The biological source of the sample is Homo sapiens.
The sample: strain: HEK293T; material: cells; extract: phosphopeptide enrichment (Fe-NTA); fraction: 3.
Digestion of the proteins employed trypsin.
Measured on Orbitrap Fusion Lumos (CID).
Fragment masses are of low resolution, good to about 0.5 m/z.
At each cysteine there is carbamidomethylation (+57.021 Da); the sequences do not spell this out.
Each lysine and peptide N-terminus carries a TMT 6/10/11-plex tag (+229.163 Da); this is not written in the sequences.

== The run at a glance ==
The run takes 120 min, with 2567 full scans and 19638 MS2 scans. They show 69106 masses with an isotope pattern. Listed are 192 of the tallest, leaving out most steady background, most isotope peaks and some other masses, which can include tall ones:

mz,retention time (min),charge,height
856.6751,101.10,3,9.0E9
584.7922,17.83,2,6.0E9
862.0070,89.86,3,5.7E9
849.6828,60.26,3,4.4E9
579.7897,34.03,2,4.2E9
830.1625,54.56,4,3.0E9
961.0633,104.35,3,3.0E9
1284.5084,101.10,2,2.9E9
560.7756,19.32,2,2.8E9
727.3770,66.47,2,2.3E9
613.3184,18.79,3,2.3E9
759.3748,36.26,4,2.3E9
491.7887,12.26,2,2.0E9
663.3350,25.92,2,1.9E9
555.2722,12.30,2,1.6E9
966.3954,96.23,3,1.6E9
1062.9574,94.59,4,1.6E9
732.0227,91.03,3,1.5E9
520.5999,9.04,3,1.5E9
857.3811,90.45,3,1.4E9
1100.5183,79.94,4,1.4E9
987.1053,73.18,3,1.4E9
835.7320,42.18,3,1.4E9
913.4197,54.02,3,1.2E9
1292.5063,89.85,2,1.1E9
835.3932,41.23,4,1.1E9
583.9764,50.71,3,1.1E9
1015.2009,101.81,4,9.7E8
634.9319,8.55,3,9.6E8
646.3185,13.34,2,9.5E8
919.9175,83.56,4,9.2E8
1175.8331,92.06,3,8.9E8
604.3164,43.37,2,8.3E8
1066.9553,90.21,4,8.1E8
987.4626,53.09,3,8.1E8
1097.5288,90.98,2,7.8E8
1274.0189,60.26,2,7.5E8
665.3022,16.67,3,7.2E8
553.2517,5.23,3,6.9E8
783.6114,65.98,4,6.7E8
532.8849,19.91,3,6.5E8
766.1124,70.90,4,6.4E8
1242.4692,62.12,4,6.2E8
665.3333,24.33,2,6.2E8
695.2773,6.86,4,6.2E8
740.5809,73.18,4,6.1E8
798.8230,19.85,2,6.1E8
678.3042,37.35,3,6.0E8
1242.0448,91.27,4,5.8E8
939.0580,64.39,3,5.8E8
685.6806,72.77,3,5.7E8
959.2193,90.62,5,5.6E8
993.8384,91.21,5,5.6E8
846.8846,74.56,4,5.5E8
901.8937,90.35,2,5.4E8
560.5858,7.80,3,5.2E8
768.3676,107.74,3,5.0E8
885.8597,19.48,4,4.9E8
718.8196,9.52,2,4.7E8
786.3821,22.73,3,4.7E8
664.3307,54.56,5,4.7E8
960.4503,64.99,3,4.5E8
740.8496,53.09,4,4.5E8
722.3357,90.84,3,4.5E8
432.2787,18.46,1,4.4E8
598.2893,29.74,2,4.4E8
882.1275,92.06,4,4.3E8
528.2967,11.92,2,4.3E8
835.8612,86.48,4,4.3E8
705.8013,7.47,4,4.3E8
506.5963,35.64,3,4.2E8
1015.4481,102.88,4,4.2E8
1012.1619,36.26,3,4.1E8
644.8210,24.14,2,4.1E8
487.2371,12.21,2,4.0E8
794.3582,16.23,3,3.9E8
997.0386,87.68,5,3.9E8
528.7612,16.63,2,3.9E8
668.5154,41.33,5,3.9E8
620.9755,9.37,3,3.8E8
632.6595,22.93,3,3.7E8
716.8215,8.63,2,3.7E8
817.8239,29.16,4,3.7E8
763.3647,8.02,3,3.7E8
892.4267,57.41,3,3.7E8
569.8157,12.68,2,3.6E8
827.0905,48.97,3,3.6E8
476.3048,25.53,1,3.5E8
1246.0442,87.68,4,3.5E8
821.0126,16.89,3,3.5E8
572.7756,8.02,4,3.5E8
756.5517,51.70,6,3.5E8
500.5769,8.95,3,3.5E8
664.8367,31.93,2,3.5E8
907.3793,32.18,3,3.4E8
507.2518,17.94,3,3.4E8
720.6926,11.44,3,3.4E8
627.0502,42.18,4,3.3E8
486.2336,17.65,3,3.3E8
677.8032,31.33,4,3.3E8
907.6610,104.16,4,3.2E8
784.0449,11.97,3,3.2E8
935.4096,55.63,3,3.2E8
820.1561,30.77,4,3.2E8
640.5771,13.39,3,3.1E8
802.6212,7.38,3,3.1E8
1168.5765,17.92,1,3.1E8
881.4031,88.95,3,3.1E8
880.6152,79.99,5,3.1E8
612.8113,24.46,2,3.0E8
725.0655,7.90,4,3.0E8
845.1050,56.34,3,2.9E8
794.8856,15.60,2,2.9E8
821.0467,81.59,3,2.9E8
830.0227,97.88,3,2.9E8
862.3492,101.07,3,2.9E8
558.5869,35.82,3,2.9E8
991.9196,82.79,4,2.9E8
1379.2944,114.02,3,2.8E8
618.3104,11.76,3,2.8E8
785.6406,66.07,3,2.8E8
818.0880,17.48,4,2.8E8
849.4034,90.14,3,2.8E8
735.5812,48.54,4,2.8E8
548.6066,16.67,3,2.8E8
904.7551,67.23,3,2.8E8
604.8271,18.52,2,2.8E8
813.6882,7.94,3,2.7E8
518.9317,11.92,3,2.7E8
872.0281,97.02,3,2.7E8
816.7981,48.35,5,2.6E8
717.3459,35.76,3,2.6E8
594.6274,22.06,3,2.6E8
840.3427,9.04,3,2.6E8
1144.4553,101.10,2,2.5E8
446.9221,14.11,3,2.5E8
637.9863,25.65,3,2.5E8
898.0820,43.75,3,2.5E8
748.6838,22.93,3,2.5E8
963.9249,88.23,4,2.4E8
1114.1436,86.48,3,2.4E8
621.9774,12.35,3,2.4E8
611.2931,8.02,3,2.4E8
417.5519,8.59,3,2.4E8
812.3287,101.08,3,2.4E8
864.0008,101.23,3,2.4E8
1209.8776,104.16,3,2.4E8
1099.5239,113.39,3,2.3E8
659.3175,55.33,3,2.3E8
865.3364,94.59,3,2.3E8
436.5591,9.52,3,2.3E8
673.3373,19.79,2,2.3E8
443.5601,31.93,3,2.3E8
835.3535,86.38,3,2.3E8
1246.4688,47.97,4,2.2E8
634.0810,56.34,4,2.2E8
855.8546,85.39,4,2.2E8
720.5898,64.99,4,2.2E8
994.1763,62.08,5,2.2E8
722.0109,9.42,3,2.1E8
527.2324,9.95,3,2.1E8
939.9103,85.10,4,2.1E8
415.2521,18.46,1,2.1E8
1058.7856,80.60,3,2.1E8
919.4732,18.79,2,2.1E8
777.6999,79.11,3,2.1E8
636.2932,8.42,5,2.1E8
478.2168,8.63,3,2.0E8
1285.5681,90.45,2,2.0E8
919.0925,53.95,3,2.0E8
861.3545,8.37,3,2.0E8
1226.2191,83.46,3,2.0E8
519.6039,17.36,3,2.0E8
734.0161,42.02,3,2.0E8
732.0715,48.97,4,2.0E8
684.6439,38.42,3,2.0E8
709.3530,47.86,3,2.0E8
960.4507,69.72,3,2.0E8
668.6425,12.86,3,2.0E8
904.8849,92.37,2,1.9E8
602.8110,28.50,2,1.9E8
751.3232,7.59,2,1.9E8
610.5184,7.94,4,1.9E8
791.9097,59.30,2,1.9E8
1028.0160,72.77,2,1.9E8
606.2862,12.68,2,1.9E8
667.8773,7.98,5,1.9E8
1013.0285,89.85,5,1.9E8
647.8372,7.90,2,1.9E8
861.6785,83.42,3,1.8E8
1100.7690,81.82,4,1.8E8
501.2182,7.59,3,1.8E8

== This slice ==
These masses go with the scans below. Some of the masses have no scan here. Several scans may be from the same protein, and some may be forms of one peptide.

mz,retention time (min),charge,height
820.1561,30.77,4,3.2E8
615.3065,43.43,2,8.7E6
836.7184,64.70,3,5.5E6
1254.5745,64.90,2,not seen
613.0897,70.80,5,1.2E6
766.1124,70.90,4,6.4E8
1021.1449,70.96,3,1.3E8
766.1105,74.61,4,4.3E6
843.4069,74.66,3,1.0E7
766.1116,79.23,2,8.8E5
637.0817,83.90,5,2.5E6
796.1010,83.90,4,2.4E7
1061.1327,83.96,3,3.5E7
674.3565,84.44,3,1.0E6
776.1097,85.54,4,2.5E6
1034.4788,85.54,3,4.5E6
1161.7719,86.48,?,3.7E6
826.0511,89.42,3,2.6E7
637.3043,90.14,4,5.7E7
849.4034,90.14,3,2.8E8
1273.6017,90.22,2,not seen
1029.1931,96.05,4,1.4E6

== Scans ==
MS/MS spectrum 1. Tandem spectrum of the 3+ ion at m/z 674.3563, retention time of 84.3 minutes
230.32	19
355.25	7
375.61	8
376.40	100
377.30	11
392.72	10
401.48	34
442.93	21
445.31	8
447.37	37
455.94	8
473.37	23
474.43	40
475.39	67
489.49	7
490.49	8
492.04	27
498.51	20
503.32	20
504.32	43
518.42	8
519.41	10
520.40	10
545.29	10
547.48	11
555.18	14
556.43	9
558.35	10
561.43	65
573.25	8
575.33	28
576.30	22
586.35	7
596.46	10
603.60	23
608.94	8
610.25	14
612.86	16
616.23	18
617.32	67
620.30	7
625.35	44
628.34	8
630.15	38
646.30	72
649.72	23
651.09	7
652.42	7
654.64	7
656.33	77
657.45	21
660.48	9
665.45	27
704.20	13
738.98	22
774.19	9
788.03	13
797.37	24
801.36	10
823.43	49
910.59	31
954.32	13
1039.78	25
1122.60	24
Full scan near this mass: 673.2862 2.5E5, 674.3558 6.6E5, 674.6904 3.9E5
Proposed peptides:
  PVEIEIET[Phospho]PEQAK - confident
Annotated peaks:
ion	m/z
y1 +K	376.40
y2 +A	447.37
y3 +Q	575.33
y5 +PE	801.36
y5++	401.48
y6++ +T[Phospho]	492.04
y8++ +IE	612.86
b3 +PVE	555.18
b5 +IE	797.37
b6 +I	910.59
b6++	455.94
b7 +E	1039.78
b11++	788.03
b12++ +A	823.43
y3-NH3	558.35
y6-H3PO4++	442.93
y7-H2O++	547.48
y9-H3PO4++	628.34
b8-H3PO4	1122.60
b11-H3PO4++	738.98
y1 M+1	377.30

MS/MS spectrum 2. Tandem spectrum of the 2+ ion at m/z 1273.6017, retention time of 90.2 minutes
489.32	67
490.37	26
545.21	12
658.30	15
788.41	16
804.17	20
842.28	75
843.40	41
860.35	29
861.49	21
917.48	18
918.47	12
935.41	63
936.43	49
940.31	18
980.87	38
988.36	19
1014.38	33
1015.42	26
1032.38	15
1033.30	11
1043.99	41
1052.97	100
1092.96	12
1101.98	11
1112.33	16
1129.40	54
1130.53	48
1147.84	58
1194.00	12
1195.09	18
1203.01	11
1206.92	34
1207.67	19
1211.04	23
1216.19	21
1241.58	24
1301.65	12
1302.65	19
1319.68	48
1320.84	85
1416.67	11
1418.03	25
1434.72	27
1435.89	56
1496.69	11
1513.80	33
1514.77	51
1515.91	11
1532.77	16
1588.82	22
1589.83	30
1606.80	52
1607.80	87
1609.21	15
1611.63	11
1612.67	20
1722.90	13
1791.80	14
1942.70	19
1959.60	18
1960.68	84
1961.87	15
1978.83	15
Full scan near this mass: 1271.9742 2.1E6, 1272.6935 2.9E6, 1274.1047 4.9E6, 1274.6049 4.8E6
Proposed peptides:
  DEALS[Phospho]DGDDLRDFPSDLK - confident
Annotated peaks:
ion	m/z
y2 +LK	489.32
y5 +PSD	788.41
y6 +F	935.41
y9 +LRD	1319.68
y10 +D	1434.72
y12 +GD	1606.80
y12++	804.17
y17++	1101.98
b3 +DEA	545.21
b4 +L	658.30
b6 +S[Phospho]D	940.31
b8 +GD	1112.33
b11 +DLR	1496.69
b12 +D	1611.63
b15 +FPS	1942.70
y6-H2O	917.48
y9-H2O	1301.65
y9-NH3	1302.65
y10-H2O	1416.67
y11-NH3	1532.77
y12-H2O	1588.82
y17-H3PO4++	1052.97
b6-H3PO4	842.28
b8-H3PO4	1014.38
b9-H3PO4	1129.40
b12-H3PO4	1513.80
b16-H3PO4++	980.87
y2 M+1	490.37
b6-H3PO4 M+1	843.40
b8-H3PO4 M+1	1015.42
b9-H3PO4 M+1	1130.53

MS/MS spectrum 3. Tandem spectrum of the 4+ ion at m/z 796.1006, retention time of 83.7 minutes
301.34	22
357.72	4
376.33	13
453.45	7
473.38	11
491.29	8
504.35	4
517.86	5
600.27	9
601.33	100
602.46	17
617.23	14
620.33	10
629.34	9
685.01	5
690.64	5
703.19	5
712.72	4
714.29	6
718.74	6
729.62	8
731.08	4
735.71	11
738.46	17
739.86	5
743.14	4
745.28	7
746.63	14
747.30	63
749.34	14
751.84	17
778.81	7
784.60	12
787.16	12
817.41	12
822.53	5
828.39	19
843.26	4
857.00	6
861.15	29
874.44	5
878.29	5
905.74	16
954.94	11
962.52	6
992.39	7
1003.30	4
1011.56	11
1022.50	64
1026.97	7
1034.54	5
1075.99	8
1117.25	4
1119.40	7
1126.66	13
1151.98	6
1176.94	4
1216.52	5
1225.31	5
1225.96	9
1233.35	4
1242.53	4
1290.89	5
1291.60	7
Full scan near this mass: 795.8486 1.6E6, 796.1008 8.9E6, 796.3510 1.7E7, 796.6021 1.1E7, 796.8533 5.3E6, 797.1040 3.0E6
Proposed peptides:
  TAVQYIES[Phospho]S[Phospho]DS[Phospho]EEIETSELPQK - fairly confident
Annotated peaks:
ion	m/z
y1 +K	376.33
y2 +Q	504.35
y3 +P	601.33
y3++	301.34
b4	629.34
b7 +YIE	1034.54
b13++	954.94
b14++ +I	1011.56
b15++ +E	1075.99
b16++ +T	1126.66
b14-H3PO4++	962.52
b15-H3PO4++	1026.97
a3	473.38
b6 or b13-H3PO4++	905.74
y3 M+1	602.46

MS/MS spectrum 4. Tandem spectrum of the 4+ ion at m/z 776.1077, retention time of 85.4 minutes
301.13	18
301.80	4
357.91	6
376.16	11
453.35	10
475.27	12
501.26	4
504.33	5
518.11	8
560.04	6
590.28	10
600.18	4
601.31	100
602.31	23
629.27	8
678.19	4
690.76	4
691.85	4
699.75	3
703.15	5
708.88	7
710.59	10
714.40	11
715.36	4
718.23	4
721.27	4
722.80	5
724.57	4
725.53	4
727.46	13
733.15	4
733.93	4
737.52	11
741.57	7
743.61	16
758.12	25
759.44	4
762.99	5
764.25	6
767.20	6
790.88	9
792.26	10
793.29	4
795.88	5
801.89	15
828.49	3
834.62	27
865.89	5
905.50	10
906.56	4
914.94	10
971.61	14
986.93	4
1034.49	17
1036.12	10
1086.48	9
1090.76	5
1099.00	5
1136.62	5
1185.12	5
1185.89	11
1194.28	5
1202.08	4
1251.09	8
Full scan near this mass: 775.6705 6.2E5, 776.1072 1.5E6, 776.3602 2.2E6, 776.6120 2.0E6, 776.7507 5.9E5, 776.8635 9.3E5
Proposed peptides:
  TAVQYIESS[Phospho]DS[Phospho]EEIETSELPQK - doubtful
  TAVQYIES[Phospho]SDS[Phospho]EEIETSELPQK - doubtful
  TAVQYIES[Phospho]S[Phospho]DSEEIETSELPQK - doubtful
The peaks do not settle the modification site.
Annotated peaks (top candidate):
ion	m/z
y1 +K	376.16
y2 +Q	504.33
y3 +P	601.31
y3++	301.13
y4 +L	714.40
y16++	1099.00
b3 +TAV	501.26
b4 +Q	629.27
b5 +Y	792.26
b6 +I	905.50
b6++	453.35
b13++	914.94
b14++ +I	971.61
b15++ +E	1036.12
b16++ +T	1086.48
b19++ +SEL	1251.09
b13-H3PO4++	865.89
b15-H3PO4++	986.93
b19-H3PO4++	1202.08
b7 or y15++	1034.49
b18-H2O++ or b18-NH3++	1185.89
y3 M+1	602.31
y4 M+1	715.36
b5 M+1	793.29
b6 M+1	906.56

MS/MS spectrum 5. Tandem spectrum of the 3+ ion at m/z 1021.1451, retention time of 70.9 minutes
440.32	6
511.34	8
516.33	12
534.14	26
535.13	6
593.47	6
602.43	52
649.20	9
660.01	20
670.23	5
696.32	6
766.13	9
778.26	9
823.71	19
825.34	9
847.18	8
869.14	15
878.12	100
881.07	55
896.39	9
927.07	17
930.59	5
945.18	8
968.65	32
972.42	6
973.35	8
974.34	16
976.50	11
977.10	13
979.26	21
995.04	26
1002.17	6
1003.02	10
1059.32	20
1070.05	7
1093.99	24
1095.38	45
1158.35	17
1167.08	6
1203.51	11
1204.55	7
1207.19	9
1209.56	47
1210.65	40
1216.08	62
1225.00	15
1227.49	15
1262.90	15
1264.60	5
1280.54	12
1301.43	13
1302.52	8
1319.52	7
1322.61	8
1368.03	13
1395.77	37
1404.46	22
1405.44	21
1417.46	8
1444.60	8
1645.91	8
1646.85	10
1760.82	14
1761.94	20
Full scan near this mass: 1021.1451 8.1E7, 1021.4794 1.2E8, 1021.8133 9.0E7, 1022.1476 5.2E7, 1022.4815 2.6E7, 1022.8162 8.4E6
Proposed peptides:
  PLAGQEAVVDLHADDSRIS[Phospho]EDETER - fairly confident
  PLAGQEAVVDLHADDS[Phospho]RISEDETER - doubtful
The peaks do not settle the modification site.
Annotated peaks (top candidate):
ion	m/z
y4	534.14
y5 +D	649.20
y6 +E	778.26
y7 +S[Phospho]	945.18
y10 +SRI	1301.43
y15++	927.07
y24++	1368.03
b2 +PL	440.32
b3 +A	511.34
b5 +GQ	696.32
b6 +E	825.34
b7 +A	896.39
b10 +VVD	1209.56
b11 +L	1322.61
b14 +HAD	1645.91
b14++	823.71
b15 +D	1760.82
b15++	881.07
b17++ +SR	1003.02
b18++ +I	1059.32
b20++ +S[Phospho]E	1207.19
b21++ +D	1264.60
b24++ +ETE	1444.60
y4-H2O	516.33
y10-H3PO4	1203.51
y10-H3PO4++	602.43
y11-H3PO4++	660.01
y15-H3PO4++	878.12
y19-H3PO4++	1070.05
y23-H3PO4++	1262.90
y24-H3PO4++	1319.52
b19-H3PO4++	1093.99
b20-H3PO4++	1158.35
b21-H3PO4++	1216.08
b22-H3PO4++	1280.54
b24-H3PO4+++	930.59
b13++ or y12++	766.13
y4 M+1	535.13
y10-H3PO4 M+1	1204.55
b10 M+1	1210.65
y10 M+1	1302.52
b14 M+1	1646.85

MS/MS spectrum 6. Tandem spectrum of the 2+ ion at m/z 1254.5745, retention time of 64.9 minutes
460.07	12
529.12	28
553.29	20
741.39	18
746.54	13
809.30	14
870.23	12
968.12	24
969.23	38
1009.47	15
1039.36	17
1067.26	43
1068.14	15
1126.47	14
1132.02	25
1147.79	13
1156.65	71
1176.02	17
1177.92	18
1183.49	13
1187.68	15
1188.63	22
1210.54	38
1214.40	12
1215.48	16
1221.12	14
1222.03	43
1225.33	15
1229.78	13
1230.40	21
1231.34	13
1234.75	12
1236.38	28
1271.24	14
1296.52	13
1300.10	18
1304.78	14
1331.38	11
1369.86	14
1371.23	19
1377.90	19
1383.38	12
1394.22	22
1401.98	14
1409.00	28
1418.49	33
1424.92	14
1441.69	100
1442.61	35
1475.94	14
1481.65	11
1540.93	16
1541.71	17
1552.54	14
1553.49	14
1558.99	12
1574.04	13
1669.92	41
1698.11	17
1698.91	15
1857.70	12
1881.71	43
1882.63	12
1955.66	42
Proposed peptides:
  DDS[Phospho]PDEVPSTFTVQQPPPSR - fairly confident
Annotated peaks:
ion	m/z
y5	553.29
y7 +QQ	809.30
y9 +TV	1009.47
y10 +F	1156.65
y13 +PST	1441.69
y14 +V	1540.93
y15 +E	1669.92
y17 +PD	1881.71
b2 +DD	460.07
b6	968.12
b7 +V	1067.26
b15	1955.66
b3-H3PO4	529.12
b5-H3PO4	741.39
b6-H3PO4	870.23
b7-H3PO4	969.23
b11-H2O	1481.65
b15-H3PO4	1857.70
a7	1039.36
b7 M+1	1068.14
y13 M+1	1442.61
y17 M+1	1882.63

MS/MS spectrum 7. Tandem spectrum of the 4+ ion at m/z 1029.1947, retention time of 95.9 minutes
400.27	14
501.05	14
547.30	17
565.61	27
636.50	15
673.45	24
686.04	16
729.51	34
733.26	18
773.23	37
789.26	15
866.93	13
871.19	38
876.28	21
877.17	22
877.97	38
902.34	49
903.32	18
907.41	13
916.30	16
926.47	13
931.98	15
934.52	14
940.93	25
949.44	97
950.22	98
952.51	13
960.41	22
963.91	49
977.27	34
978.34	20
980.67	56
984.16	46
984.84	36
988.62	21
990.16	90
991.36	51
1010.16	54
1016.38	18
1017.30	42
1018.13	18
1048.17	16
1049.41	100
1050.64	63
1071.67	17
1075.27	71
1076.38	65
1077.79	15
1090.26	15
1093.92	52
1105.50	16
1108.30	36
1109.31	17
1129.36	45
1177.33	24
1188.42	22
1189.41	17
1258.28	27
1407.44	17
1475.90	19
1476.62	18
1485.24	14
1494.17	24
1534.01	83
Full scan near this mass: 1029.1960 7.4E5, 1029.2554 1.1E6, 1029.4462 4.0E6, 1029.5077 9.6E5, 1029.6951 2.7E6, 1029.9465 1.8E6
Proposed peptides:
  DTLDDLFPNEDEQS[Phospho]PAPS[Phospho]PGGGDVSGQHGGYEIPAR - fairly confident
Annotated peaks:
ion	m/z
y12++	636.50
y13++ +V	686.04
y20+++	673.45
y22++ +PA	1093.92
y22+++	729.51
y23++ +S[Phospho]	1177.33
y30+++	1071.67
b5	789.26
b6 +L	902.34
b7 +F	1049.41
b20++	1258.28
b26++	1494.17
b6 M+1	903.32

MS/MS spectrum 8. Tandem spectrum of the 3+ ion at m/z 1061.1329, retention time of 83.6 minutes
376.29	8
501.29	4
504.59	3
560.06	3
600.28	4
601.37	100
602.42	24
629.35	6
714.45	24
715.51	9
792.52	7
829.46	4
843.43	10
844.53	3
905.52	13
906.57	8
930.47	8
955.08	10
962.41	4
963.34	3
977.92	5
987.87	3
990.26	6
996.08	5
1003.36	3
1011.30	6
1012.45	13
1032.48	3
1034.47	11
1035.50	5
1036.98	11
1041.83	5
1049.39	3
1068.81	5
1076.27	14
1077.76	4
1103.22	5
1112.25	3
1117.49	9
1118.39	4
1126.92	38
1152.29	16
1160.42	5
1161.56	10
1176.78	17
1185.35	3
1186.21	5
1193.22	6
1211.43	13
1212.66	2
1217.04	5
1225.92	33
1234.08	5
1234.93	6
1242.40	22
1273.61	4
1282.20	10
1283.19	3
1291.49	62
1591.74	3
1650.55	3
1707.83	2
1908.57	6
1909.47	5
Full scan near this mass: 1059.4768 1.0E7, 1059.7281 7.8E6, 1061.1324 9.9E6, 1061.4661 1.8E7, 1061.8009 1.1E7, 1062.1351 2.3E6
The same neutral mass as scan 3, in a different charge state and at about the same time. The peaks in common include scan 3's b4, b7, b13++, b14++, b15++, b16++, y1 and y3.
Proposed peptides:
  TAVQYIES[Phospho]S[Phospho]DS[Phospho]EEIETSELPQK - fairly confident
Annotated peaks:
ion	m/z
y1 +K	376.29
y3 +PQ	601.37
y4 +L	714.45
y5 +E	843.43
y6 +S	930.47
y9 +IET	1273.61
b3 +TAV	501.29
b4 +Q	629.35
b5 +Y	792.52
b6 +I	905.52
b7 +E	1034.47
b11	1650.55
b13 +EE	1908.57
b13++	955.08
b14++ +I	1011.30
b15++ +E	1076.27
b16++ +T	1126.92
b19++ +SEL	1291.49
b14-H3PO4++	962.41
b16-H2O++	1117.49
b18-H2O++	1225.92
b19-H3PO4++	1242.40
b19-H2O++	1282.20
y3 M+1	602.42
y4 M+1	715.51
y5 M+1	844.53
b6 M+1	906.57
b7 M+1	1035.50
b13 M+1	1909.47

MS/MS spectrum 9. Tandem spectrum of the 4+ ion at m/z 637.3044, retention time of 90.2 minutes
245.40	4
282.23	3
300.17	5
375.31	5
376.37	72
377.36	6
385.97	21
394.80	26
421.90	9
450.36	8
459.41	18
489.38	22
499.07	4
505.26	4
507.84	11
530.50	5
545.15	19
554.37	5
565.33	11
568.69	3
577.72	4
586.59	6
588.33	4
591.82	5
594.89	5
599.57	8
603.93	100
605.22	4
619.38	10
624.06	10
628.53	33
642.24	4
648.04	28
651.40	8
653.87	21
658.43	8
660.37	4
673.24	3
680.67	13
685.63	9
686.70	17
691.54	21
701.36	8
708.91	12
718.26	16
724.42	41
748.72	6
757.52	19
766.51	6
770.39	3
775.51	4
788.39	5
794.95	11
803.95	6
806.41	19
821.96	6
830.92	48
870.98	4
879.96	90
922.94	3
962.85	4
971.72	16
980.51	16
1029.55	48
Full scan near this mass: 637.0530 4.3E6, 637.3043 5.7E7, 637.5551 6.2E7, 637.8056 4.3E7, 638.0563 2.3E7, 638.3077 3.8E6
The same neutral mass as scan 2, in a different charge state and at about the same time. Shared peaks include that scan's b3, b4, y2, y5 and y12++.
Proposed peptides:
  DEALS[Phospho]DGDDLRDFPSDLK - confident
Annotated peaks:
ion	m/z
y1 +K	376.37
y2 +L	489.38
y2++	245.40
y4 +SD	691.54
y5 +P	788.39
y5++	394.80
y8++ +RDF	603.93
y9++ +L	660.37
y10++ +D	718.26
y11++ +D	775.51
y12++ +G	803.95
b3 +DEA	545.15
b4 +L	658.43
b12++	806.41
b13++ +F	879.96
b16++ +PSD	1029.55
y5-H2O	770.39
y9-H2O++	651.40
y10-H2O++	708.91
y12-H2O++	794.95
b9-H3PO4++	565.33
b12-H3PO4++	757.52
b13-H3PO4++	830.92
b15-H3PO4++	922.94
b16-H3PO4++	980.51
y1 M+1	377.36

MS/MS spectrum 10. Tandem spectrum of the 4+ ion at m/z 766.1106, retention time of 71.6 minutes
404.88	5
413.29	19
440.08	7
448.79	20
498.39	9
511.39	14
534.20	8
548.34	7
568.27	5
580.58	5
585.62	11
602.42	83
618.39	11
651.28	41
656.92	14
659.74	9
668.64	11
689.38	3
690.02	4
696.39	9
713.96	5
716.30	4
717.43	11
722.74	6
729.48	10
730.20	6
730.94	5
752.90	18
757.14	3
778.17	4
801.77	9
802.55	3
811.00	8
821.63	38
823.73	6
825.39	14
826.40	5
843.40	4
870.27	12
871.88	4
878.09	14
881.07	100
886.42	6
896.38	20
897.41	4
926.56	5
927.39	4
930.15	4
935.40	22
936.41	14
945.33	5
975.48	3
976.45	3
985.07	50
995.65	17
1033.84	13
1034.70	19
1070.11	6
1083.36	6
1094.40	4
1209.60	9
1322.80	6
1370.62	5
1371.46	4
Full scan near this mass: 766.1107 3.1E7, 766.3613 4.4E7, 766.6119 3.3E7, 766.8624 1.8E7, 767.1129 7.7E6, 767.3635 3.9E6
Same neutral mass as scan 5, at another charge. Shared peaks include that scan's b6, b7, b10, b11, b15++, y4, y6 and y7.
Proposed peptides:
  PLAGQEAVVDLHADDSRIS[Phospho]EDETER - fairly confident
  PLAGQEAVVDLHADDS[Phospho]RISEDETER - doubtful
The peaks do not settle the modification site.
Annotated peaks (top candidate):
ion	m/z
y4	534.20
y6 +ED	778.17
y7 +S[Phospho]	945.33
y10++ +SRI	651.28
y13++ +ADD	801.77
y14++ +H	870.27
y15+++ +L	618.39
y16+++ +D	656.92
y17++ +V	1033.84
y18++ +V	1083.36
b3 +PLA	511.39
b4 +G	568.27
b5 +Q	696.39
b6 +E	825.39
b6++	413.29
b7 +A	896.38
b7++	448.79
b8 +V	995.65
b8++	498.39
b10 +VD	1209.60
b11 +L	1322.80
b15++	881.07
y10-H3PO4++	602.42
y11-H3PO4++	659.74
y12-H3PO4++	717.43
y13-H3PO4++	752.90
y14-H3PO4++	821.63
y15-H3PO4++	878.09
y16-H3PO4++	935.40
y19-H3PO4++	1070.11
b19-H3PO4+++	729.48
b6 M+1	826.40
b7 M+1	897.41

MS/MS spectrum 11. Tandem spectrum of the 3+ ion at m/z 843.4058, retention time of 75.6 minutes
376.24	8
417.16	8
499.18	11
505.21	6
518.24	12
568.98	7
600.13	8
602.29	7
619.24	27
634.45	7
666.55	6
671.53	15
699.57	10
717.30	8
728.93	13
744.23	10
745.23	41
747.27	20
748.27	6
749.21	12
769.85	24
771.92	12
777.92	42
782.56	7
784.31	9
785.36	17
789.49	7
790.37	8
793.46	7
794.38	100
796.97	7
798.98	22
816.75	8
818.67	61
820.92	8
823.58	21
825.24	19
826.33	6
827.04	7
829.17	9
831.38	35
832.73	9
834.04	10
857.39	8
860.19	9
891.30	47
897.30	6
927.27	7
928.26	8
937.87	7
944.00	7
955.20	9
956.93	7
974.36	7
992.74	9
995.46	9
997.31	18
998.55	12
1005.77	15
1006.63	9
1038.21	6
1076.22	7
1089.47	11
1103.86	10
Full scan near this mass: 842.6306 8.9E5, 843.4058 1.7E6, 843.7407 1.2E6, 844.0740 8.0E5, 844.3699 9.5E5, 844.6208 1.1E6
Proposed peptides:
  TVNAELS[Phospho]ASEQDNLQTTLER - leaning
  TVNAELSAS[Phospho]EQDNLQTTLER - doubtful
The peaks do not settle the modification site.
Annotated peaks (top candidate):
ion	m/z
y3 +LER	417.16
y4 +T	518.24
y5 +T	619.24
y6 +Q	747.27
y8 +NL	974.36
y9 +D	1089.47
y12++ +SEQ	717.30
y17++	992.74
b6	857.39
b12++	777.92
b14++ +NL	891.30
b16++ +QT	1005.77
y5-NH3	602.29
y17-H3PO4++	944.00
b11-H3PO4++	671.53
b12-H3PO4++	728.93
b16-H3PO4++	956.93
y6 M+1	748.27

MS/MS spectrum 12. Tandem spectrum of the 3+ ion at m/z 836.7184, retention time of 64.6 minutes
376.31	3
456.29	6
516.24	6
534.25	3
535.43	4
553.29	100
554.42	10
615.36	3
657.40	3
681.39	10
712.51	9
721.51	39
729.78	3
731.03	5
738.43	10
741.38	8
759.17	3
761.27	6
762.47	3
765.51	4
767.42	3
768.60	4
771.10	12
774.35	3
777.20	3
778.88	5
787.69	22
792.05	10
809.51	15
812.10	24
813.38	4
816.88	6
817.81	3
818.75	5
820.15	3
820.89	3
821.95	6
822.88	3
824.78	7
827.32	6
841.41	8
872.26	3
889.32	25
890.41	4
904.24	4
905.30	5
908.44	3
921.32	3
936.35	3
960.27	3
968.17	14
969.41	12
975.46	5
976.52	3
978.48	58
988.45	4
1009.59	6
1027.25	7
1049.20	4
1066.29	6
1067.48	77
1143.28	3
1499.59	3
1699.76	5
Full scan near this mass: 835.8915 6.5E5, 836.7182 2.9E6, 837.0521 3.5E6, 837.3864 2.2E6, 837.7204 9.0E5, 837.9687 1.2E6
The same neutral mass as scan 6, in a different charge state and at about the same time. Recurring here: that scan's b6, b7, y5, y7 and y9.
Proposed peptides:
  DDS[Phospho]PDEVPSTFTVQQPPPSR - confident
Annotated peaks:
ion	m/z
y4	456.29
y5 +P	553.29
y6 +Q	681.39
y7 +Q	809.51
y8 +V	908.44
y9 +T	1009.59
y13++	721.51
y14++ +V	771.10
b6	968.17
b7 +V	1067.48
b11	1499.59
b13 +TV	1699.76
b15++ +QQ	978.48
y13-H2O++	712.51
b12-H2O++	792.05
b13-H2O++	841.41
b5-H3PO4 or b11-H2O++	741.38
y5 M+1	554.42

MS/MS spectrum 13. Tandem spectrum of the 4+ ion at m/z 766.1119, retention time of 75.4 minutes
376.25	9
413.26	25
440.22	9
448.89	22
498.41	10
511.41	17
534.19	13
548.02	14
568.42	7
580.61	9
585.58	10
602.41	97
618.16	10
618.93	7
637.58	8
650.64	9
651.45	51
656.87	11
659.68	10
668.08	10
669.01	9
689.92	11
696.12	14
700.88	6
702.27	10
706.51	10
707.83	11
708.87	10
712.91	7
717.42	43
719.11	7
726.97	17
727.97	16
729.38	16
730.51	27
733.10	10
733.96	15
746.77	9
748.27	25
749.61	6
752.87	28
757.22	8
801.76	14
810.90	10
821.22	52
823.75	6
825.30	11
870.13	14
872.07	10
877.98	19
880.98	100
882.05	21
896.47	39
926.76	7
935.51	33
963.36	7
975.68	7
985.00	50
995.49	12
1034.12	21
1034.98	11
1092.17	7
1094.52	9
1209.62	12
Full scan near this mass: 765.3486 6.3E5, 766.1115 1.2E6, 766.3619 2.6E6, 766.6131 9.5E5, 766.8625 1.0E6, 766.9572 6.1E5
The same neutral mass as scan 5, at another charge, but 5 min later. Recurring here: that scan's b3, b6, b7, b10, b14++, b15++, y4 and y15++.
Proposed peptides:
  PLAGQEAVVDLHADDSRIS[Phospho]EDETER - leaning
  PLAGQEAVVDLHADDS[Phospho]RISEDETER - doubtful
  PLAGQEAVVDLHADDSRISEDET[Phospho]ER - doubtful
The peaks do not settle the modification site.
Annotated peaks (top candidate):
ion	m/z
y4	534.19
y10++	651.45
y13++ +ADD	801.76
y15++ +LH	926.76
y17++ +VD	1034.12
b2 +PL	440.22
b3 +A	511.41
b4 +G	568.42
b6 +QE	825.30
b7 +A	896.47
b8 +V	995.49
b9 +V	1094.52
b10 +D	1209.62
b12++ +LH	730.51
b14++ +AD	823.75
b15++ +D	880.98
b18+++ +SRI	706.51
b24+++	963.36
y10-H3PO4++	602.41
y12-H3PO4++	717.42
y13-H3PO4++	752.87
y14-H3PO4++	821.22
y15-H3PO4++	877.98
y16-H3PO4++	935.51
b15-H2O++	872.07

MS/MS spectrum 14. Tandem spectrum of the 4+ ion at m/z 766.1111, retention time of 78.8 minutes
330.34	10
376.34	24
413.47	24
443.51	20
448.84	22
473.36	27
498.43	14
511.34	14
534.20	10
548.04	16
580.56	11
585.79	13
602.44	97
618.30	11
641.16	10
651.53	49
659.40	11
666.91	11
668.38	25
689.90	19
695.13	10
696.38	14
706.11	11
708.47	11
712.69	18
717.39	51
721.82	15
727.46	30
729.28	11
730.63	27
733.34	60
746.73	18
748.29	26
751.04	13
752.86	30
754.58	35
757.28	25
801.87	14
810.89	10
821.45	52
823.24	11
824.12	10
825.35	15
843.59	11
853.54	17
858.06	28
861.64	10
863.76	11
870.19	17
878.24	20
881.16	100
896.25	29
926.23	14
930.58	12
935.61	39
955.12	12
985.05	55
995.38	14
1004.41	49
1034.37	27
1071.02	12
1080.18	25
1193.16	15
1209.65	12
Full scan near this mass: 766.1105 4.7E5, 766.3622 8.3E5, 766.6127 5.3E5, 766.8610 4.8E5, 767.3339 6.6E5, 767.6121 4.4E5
The same neutral mass as scan 5, in a different charge state, but 8 min later. Recurring here: scan 5's b3, b5, b6, b10, b15++ and y4.
Proposed peptides:
  PLAGQEAVVDLHADDSRIS[Phospho]EDETER - tentative
  PLAGQEAVVDLHADDSRISEDET[Phospho]ER - doubtful
  PLAGQEAVVDLHADDS[Phospho]RISEDETER - doubtful
The peaks do not settle the modification site.
Annotated peaks (top candidate):
ion	m/z
y4	534.20
y7++ +S[Phospho]ED	473.36
y10++ +SRI	651.53
y13++ +ADD	801.87
b3 +PLA	511.34
b5 +GQ	696.38
b6 +E	825.35
b8 +AV	995.38
b10 +VD	1209.65
b12++ +LH	730.63
b15++ +ADD	881.16
y10-H3PO4++	602.44
y12-H3PO4++	717.39
y13-H3PO4++	752.86
y14-H3PO4++	821.45
y16-H3PO4++	935.61

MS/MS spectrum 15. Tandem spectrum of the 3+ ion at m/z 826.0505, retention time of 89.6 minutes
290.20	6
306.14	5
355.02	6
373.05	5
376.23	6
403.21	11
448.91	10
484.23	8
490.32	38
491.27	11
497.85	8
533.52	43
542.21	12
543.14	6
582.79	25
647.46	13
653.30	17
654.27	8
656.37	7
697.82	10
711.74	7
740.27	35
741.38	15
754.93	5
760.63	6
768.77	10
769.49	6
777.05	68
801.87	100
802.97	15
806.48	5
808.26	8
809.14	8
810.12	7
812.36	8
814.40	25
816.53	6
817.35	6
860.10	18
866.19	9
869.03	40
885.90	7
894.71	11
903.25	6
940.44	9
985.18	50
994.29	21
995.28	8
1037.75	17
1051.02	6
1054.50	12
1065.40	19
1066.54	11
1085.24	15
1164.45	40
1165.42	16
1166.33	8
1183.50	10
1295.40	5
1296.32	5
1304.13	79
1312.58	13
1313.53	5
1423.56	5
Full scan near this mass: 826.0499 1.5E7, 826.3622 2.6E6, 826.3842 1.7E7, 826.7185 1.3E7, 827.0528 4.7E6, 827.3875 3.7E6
Proposed peptides:
  VSGS[Phospho]PEQAVEENLSSYSLDR - fairly confident
  VS[Phospho]GSPEQAVEENLSSYSLDR - doubtful
The peaks do not settle the modification site.
Annotated peaks (top candidate):
ion	m/z
y2 +DR	290.20
y3 +L	403.21
y4 +S	490.32
y5 +Y	653.30
y6 +S	740.27
y8 +LS	940.44
y9 +N	1054.50
y10 +E	1183.50
y11 +E	1312.58
b6	866.19
b7++ +Q	497.85
b8 +A	1065.40
b8++	533.52
b9 +V	1164.45
b10++ +E	647.46
b11++ +E	711.74
b12++ +N	768.77
b14++ +LS	869.03
b17++ +SYS	1037.75
b4-H3PO4	542.21
b7-H3PO4++	448.91
b13-H2O++	816.53
b14-H2O++	860.10
b16-H2O++	985.18
b18-H2O++	1085.24
b7 or b16++	994.29
y4 M+1	491.27
y5 M+1	654.27
y6 M+1	741.38
b9 M+1	1165.42
y11 M+1	1313.53

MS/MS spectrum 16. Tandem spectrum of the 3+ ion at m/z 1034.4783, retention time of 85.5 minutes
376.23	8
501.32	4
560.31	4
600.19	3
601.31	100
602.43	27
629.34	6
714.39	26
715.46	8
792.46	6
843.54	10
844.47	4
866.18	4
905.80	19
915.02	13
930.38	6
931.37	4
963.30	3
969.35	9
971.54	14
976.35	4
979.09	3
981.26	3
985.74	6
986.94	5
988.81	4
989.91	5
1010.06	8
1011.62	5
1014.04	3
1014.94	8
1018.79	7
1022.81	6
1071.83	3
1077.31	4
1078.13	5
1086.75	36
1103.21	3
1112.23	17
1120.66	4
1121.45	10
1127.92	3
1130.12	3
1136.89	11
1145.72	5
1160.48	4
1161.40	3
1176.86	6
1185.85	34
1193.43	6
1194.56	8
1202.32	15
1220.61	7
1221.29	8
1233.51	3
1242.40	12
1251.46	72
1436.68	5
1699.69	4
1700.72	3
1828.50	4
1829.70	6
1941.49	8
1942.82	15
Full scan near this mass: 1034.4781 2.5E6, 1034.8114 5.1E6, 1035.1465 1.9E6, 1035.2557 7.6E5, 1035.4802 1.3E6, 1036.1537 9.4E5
Against scan 3, the neutral mass is about 79.96 Da lighter. The peaks in common include that scan's b4, y1 and y3. Shifted by that mass, divided by the ion's charge: scan 3's b13++ to 915.02, b14++ to 971.54, b16++ to 1086.75.
Proposed peptides:
  TAVQYIESS[Phospho]DS[Phospho]EEIETSELPQK - tentative
  TAVQYIES[Phospho]S[Phospho]DSEEIETSELPQK - doubtful
  TAVQYIES[Phospho]SDS[Phospho]EEIETSELPQK - doubtful
The peaks do not settle the modification site.
Annotated peaks (top candidate):
ion	m/z
y1 +K	376.23
y3 +PQ	601.31
y4 +L	714.39
y5 +E	843.54
y6 +S	930.38
y8 +ET	1160.48
b3 +TAV	501.32
b4 +Q	629.34
b5 +Y	792.46
b8 +IES	1121.45
b12	1699.69
b13 +E	1828.50
b13++	915.02
b14++ +I	971.54
b16++ +ET	1086.75
b17++ +S	1130.12
b18++ +E	1194.56
b19++ +L	1251.46
b13-H2O++	905.80
b18-H3PO4++	1145.72
b18-H2O++	1185.85
b19-H3PO4++	1202.32
b19-H2O++ or b19-NH3++	1242.40
y3 M+1	602.43
y4 M+1	715.46
y5 M+1	844.47
y6 M+1	931.37
y8 M+1	1161.40
b12 M+1	1700.72

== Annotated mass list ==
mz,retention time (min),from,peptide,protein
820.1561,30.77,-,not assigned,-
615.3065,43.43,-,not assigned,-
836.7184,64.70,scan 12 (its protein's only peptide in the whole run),DDS[Phospho]PDEVPSTFTVQQPPPSR,ERCC6 (or a close relative) (rests on one peptide)
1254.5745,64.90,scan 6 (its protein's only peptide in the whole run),DDS[Phospho]PDEVPSTFTVQQPPPSR,ERCC6 (or a close relative) (rests on one peptide)
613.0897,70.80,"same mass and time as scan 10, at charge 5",PLAGQEAVVDLHADDSRIS[Phospho]EDETER (site uncertain),ACIN1
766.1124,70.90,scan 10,PLAGQEAVVDLHADDSRIS[Phospho]EDETER (site uncertain),ACIN1
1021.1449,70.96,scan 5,PLAGQEAVVDLHADDSRIS[Phospho]EDETER (site uncertain),ACIN1
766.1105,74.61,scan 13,PLAGQEAVVDLHADDSRIS[Phospho]EDETER (site uncertain),ACIN1
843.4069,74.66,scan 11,TVNAELS[Phospho]ASEQDNLQTTLER (site uncertain),XPC
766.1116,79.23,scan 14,PLAGQEAVVDLHADDSRIS[Phospho]EDETER (site uncertain),ACIN1
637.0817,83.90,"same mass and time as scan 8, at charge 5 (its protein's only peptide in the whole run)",TAVQYIES[Phospho]S[Phospho]DS[Phospho]EEIETSELPQK,HLTF (rests on one peptide)
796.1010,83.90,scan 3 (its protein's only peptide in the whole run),TAVQYIES[Phospho]S[Phospho]DS[Phospho]EEIETSELPQK,HLTF (rests on one peptide)
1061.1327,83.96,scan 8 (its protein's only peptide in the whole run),TAVQYIES[Phospho]S[Phospho]DS[Phospho]EEIETSELPQK,HLTF (rests on one peptide)
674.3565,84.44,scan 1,PVEIEIET[Phospho]PEQAK,XPC
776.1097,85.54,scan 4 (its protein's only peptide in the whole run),TAVQYIESS[Phospho]DS[Phospho]EEIETSELPQK (site uncertain),HLTF (rests on one peptide)
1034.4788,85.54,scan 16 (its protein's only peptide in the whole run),TAVQYIESS[Phospho]DS[Phospho]EEIETSELPQK (site uncertain),HLTF (rests on one peptide)
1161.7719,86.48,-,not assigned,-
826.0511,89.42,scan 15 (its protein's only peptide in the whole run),VSGS[Phospho]PEQAVEENLSSYSLDR (site uncertain),TACC3 (rests on one peptide)
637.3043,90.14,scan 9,DEALS[Phospho]DGDDLRDFPSDLK,XPC
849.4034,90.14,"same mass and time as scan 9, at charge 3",DEALS[Phospho]DGDDLRDFPSDLK,XPC
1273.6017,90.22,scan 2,DEALS[Phospho]DGDDLRDFPSDLK,XPC
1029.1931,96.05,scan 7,DTLDDLFPNEDEQS[Phospho]PAPS[Phospho]PGGGDVSGQHGGYEIPAR,KLC2

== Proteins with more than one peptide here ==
- Scans 1, 2, 9 and 11: 3 peptides of DNA repair protein complementing XP-C cells (XPC, Q01831). These scans cover residues 90-107, 162-174 and 266-285 of its 940 residues.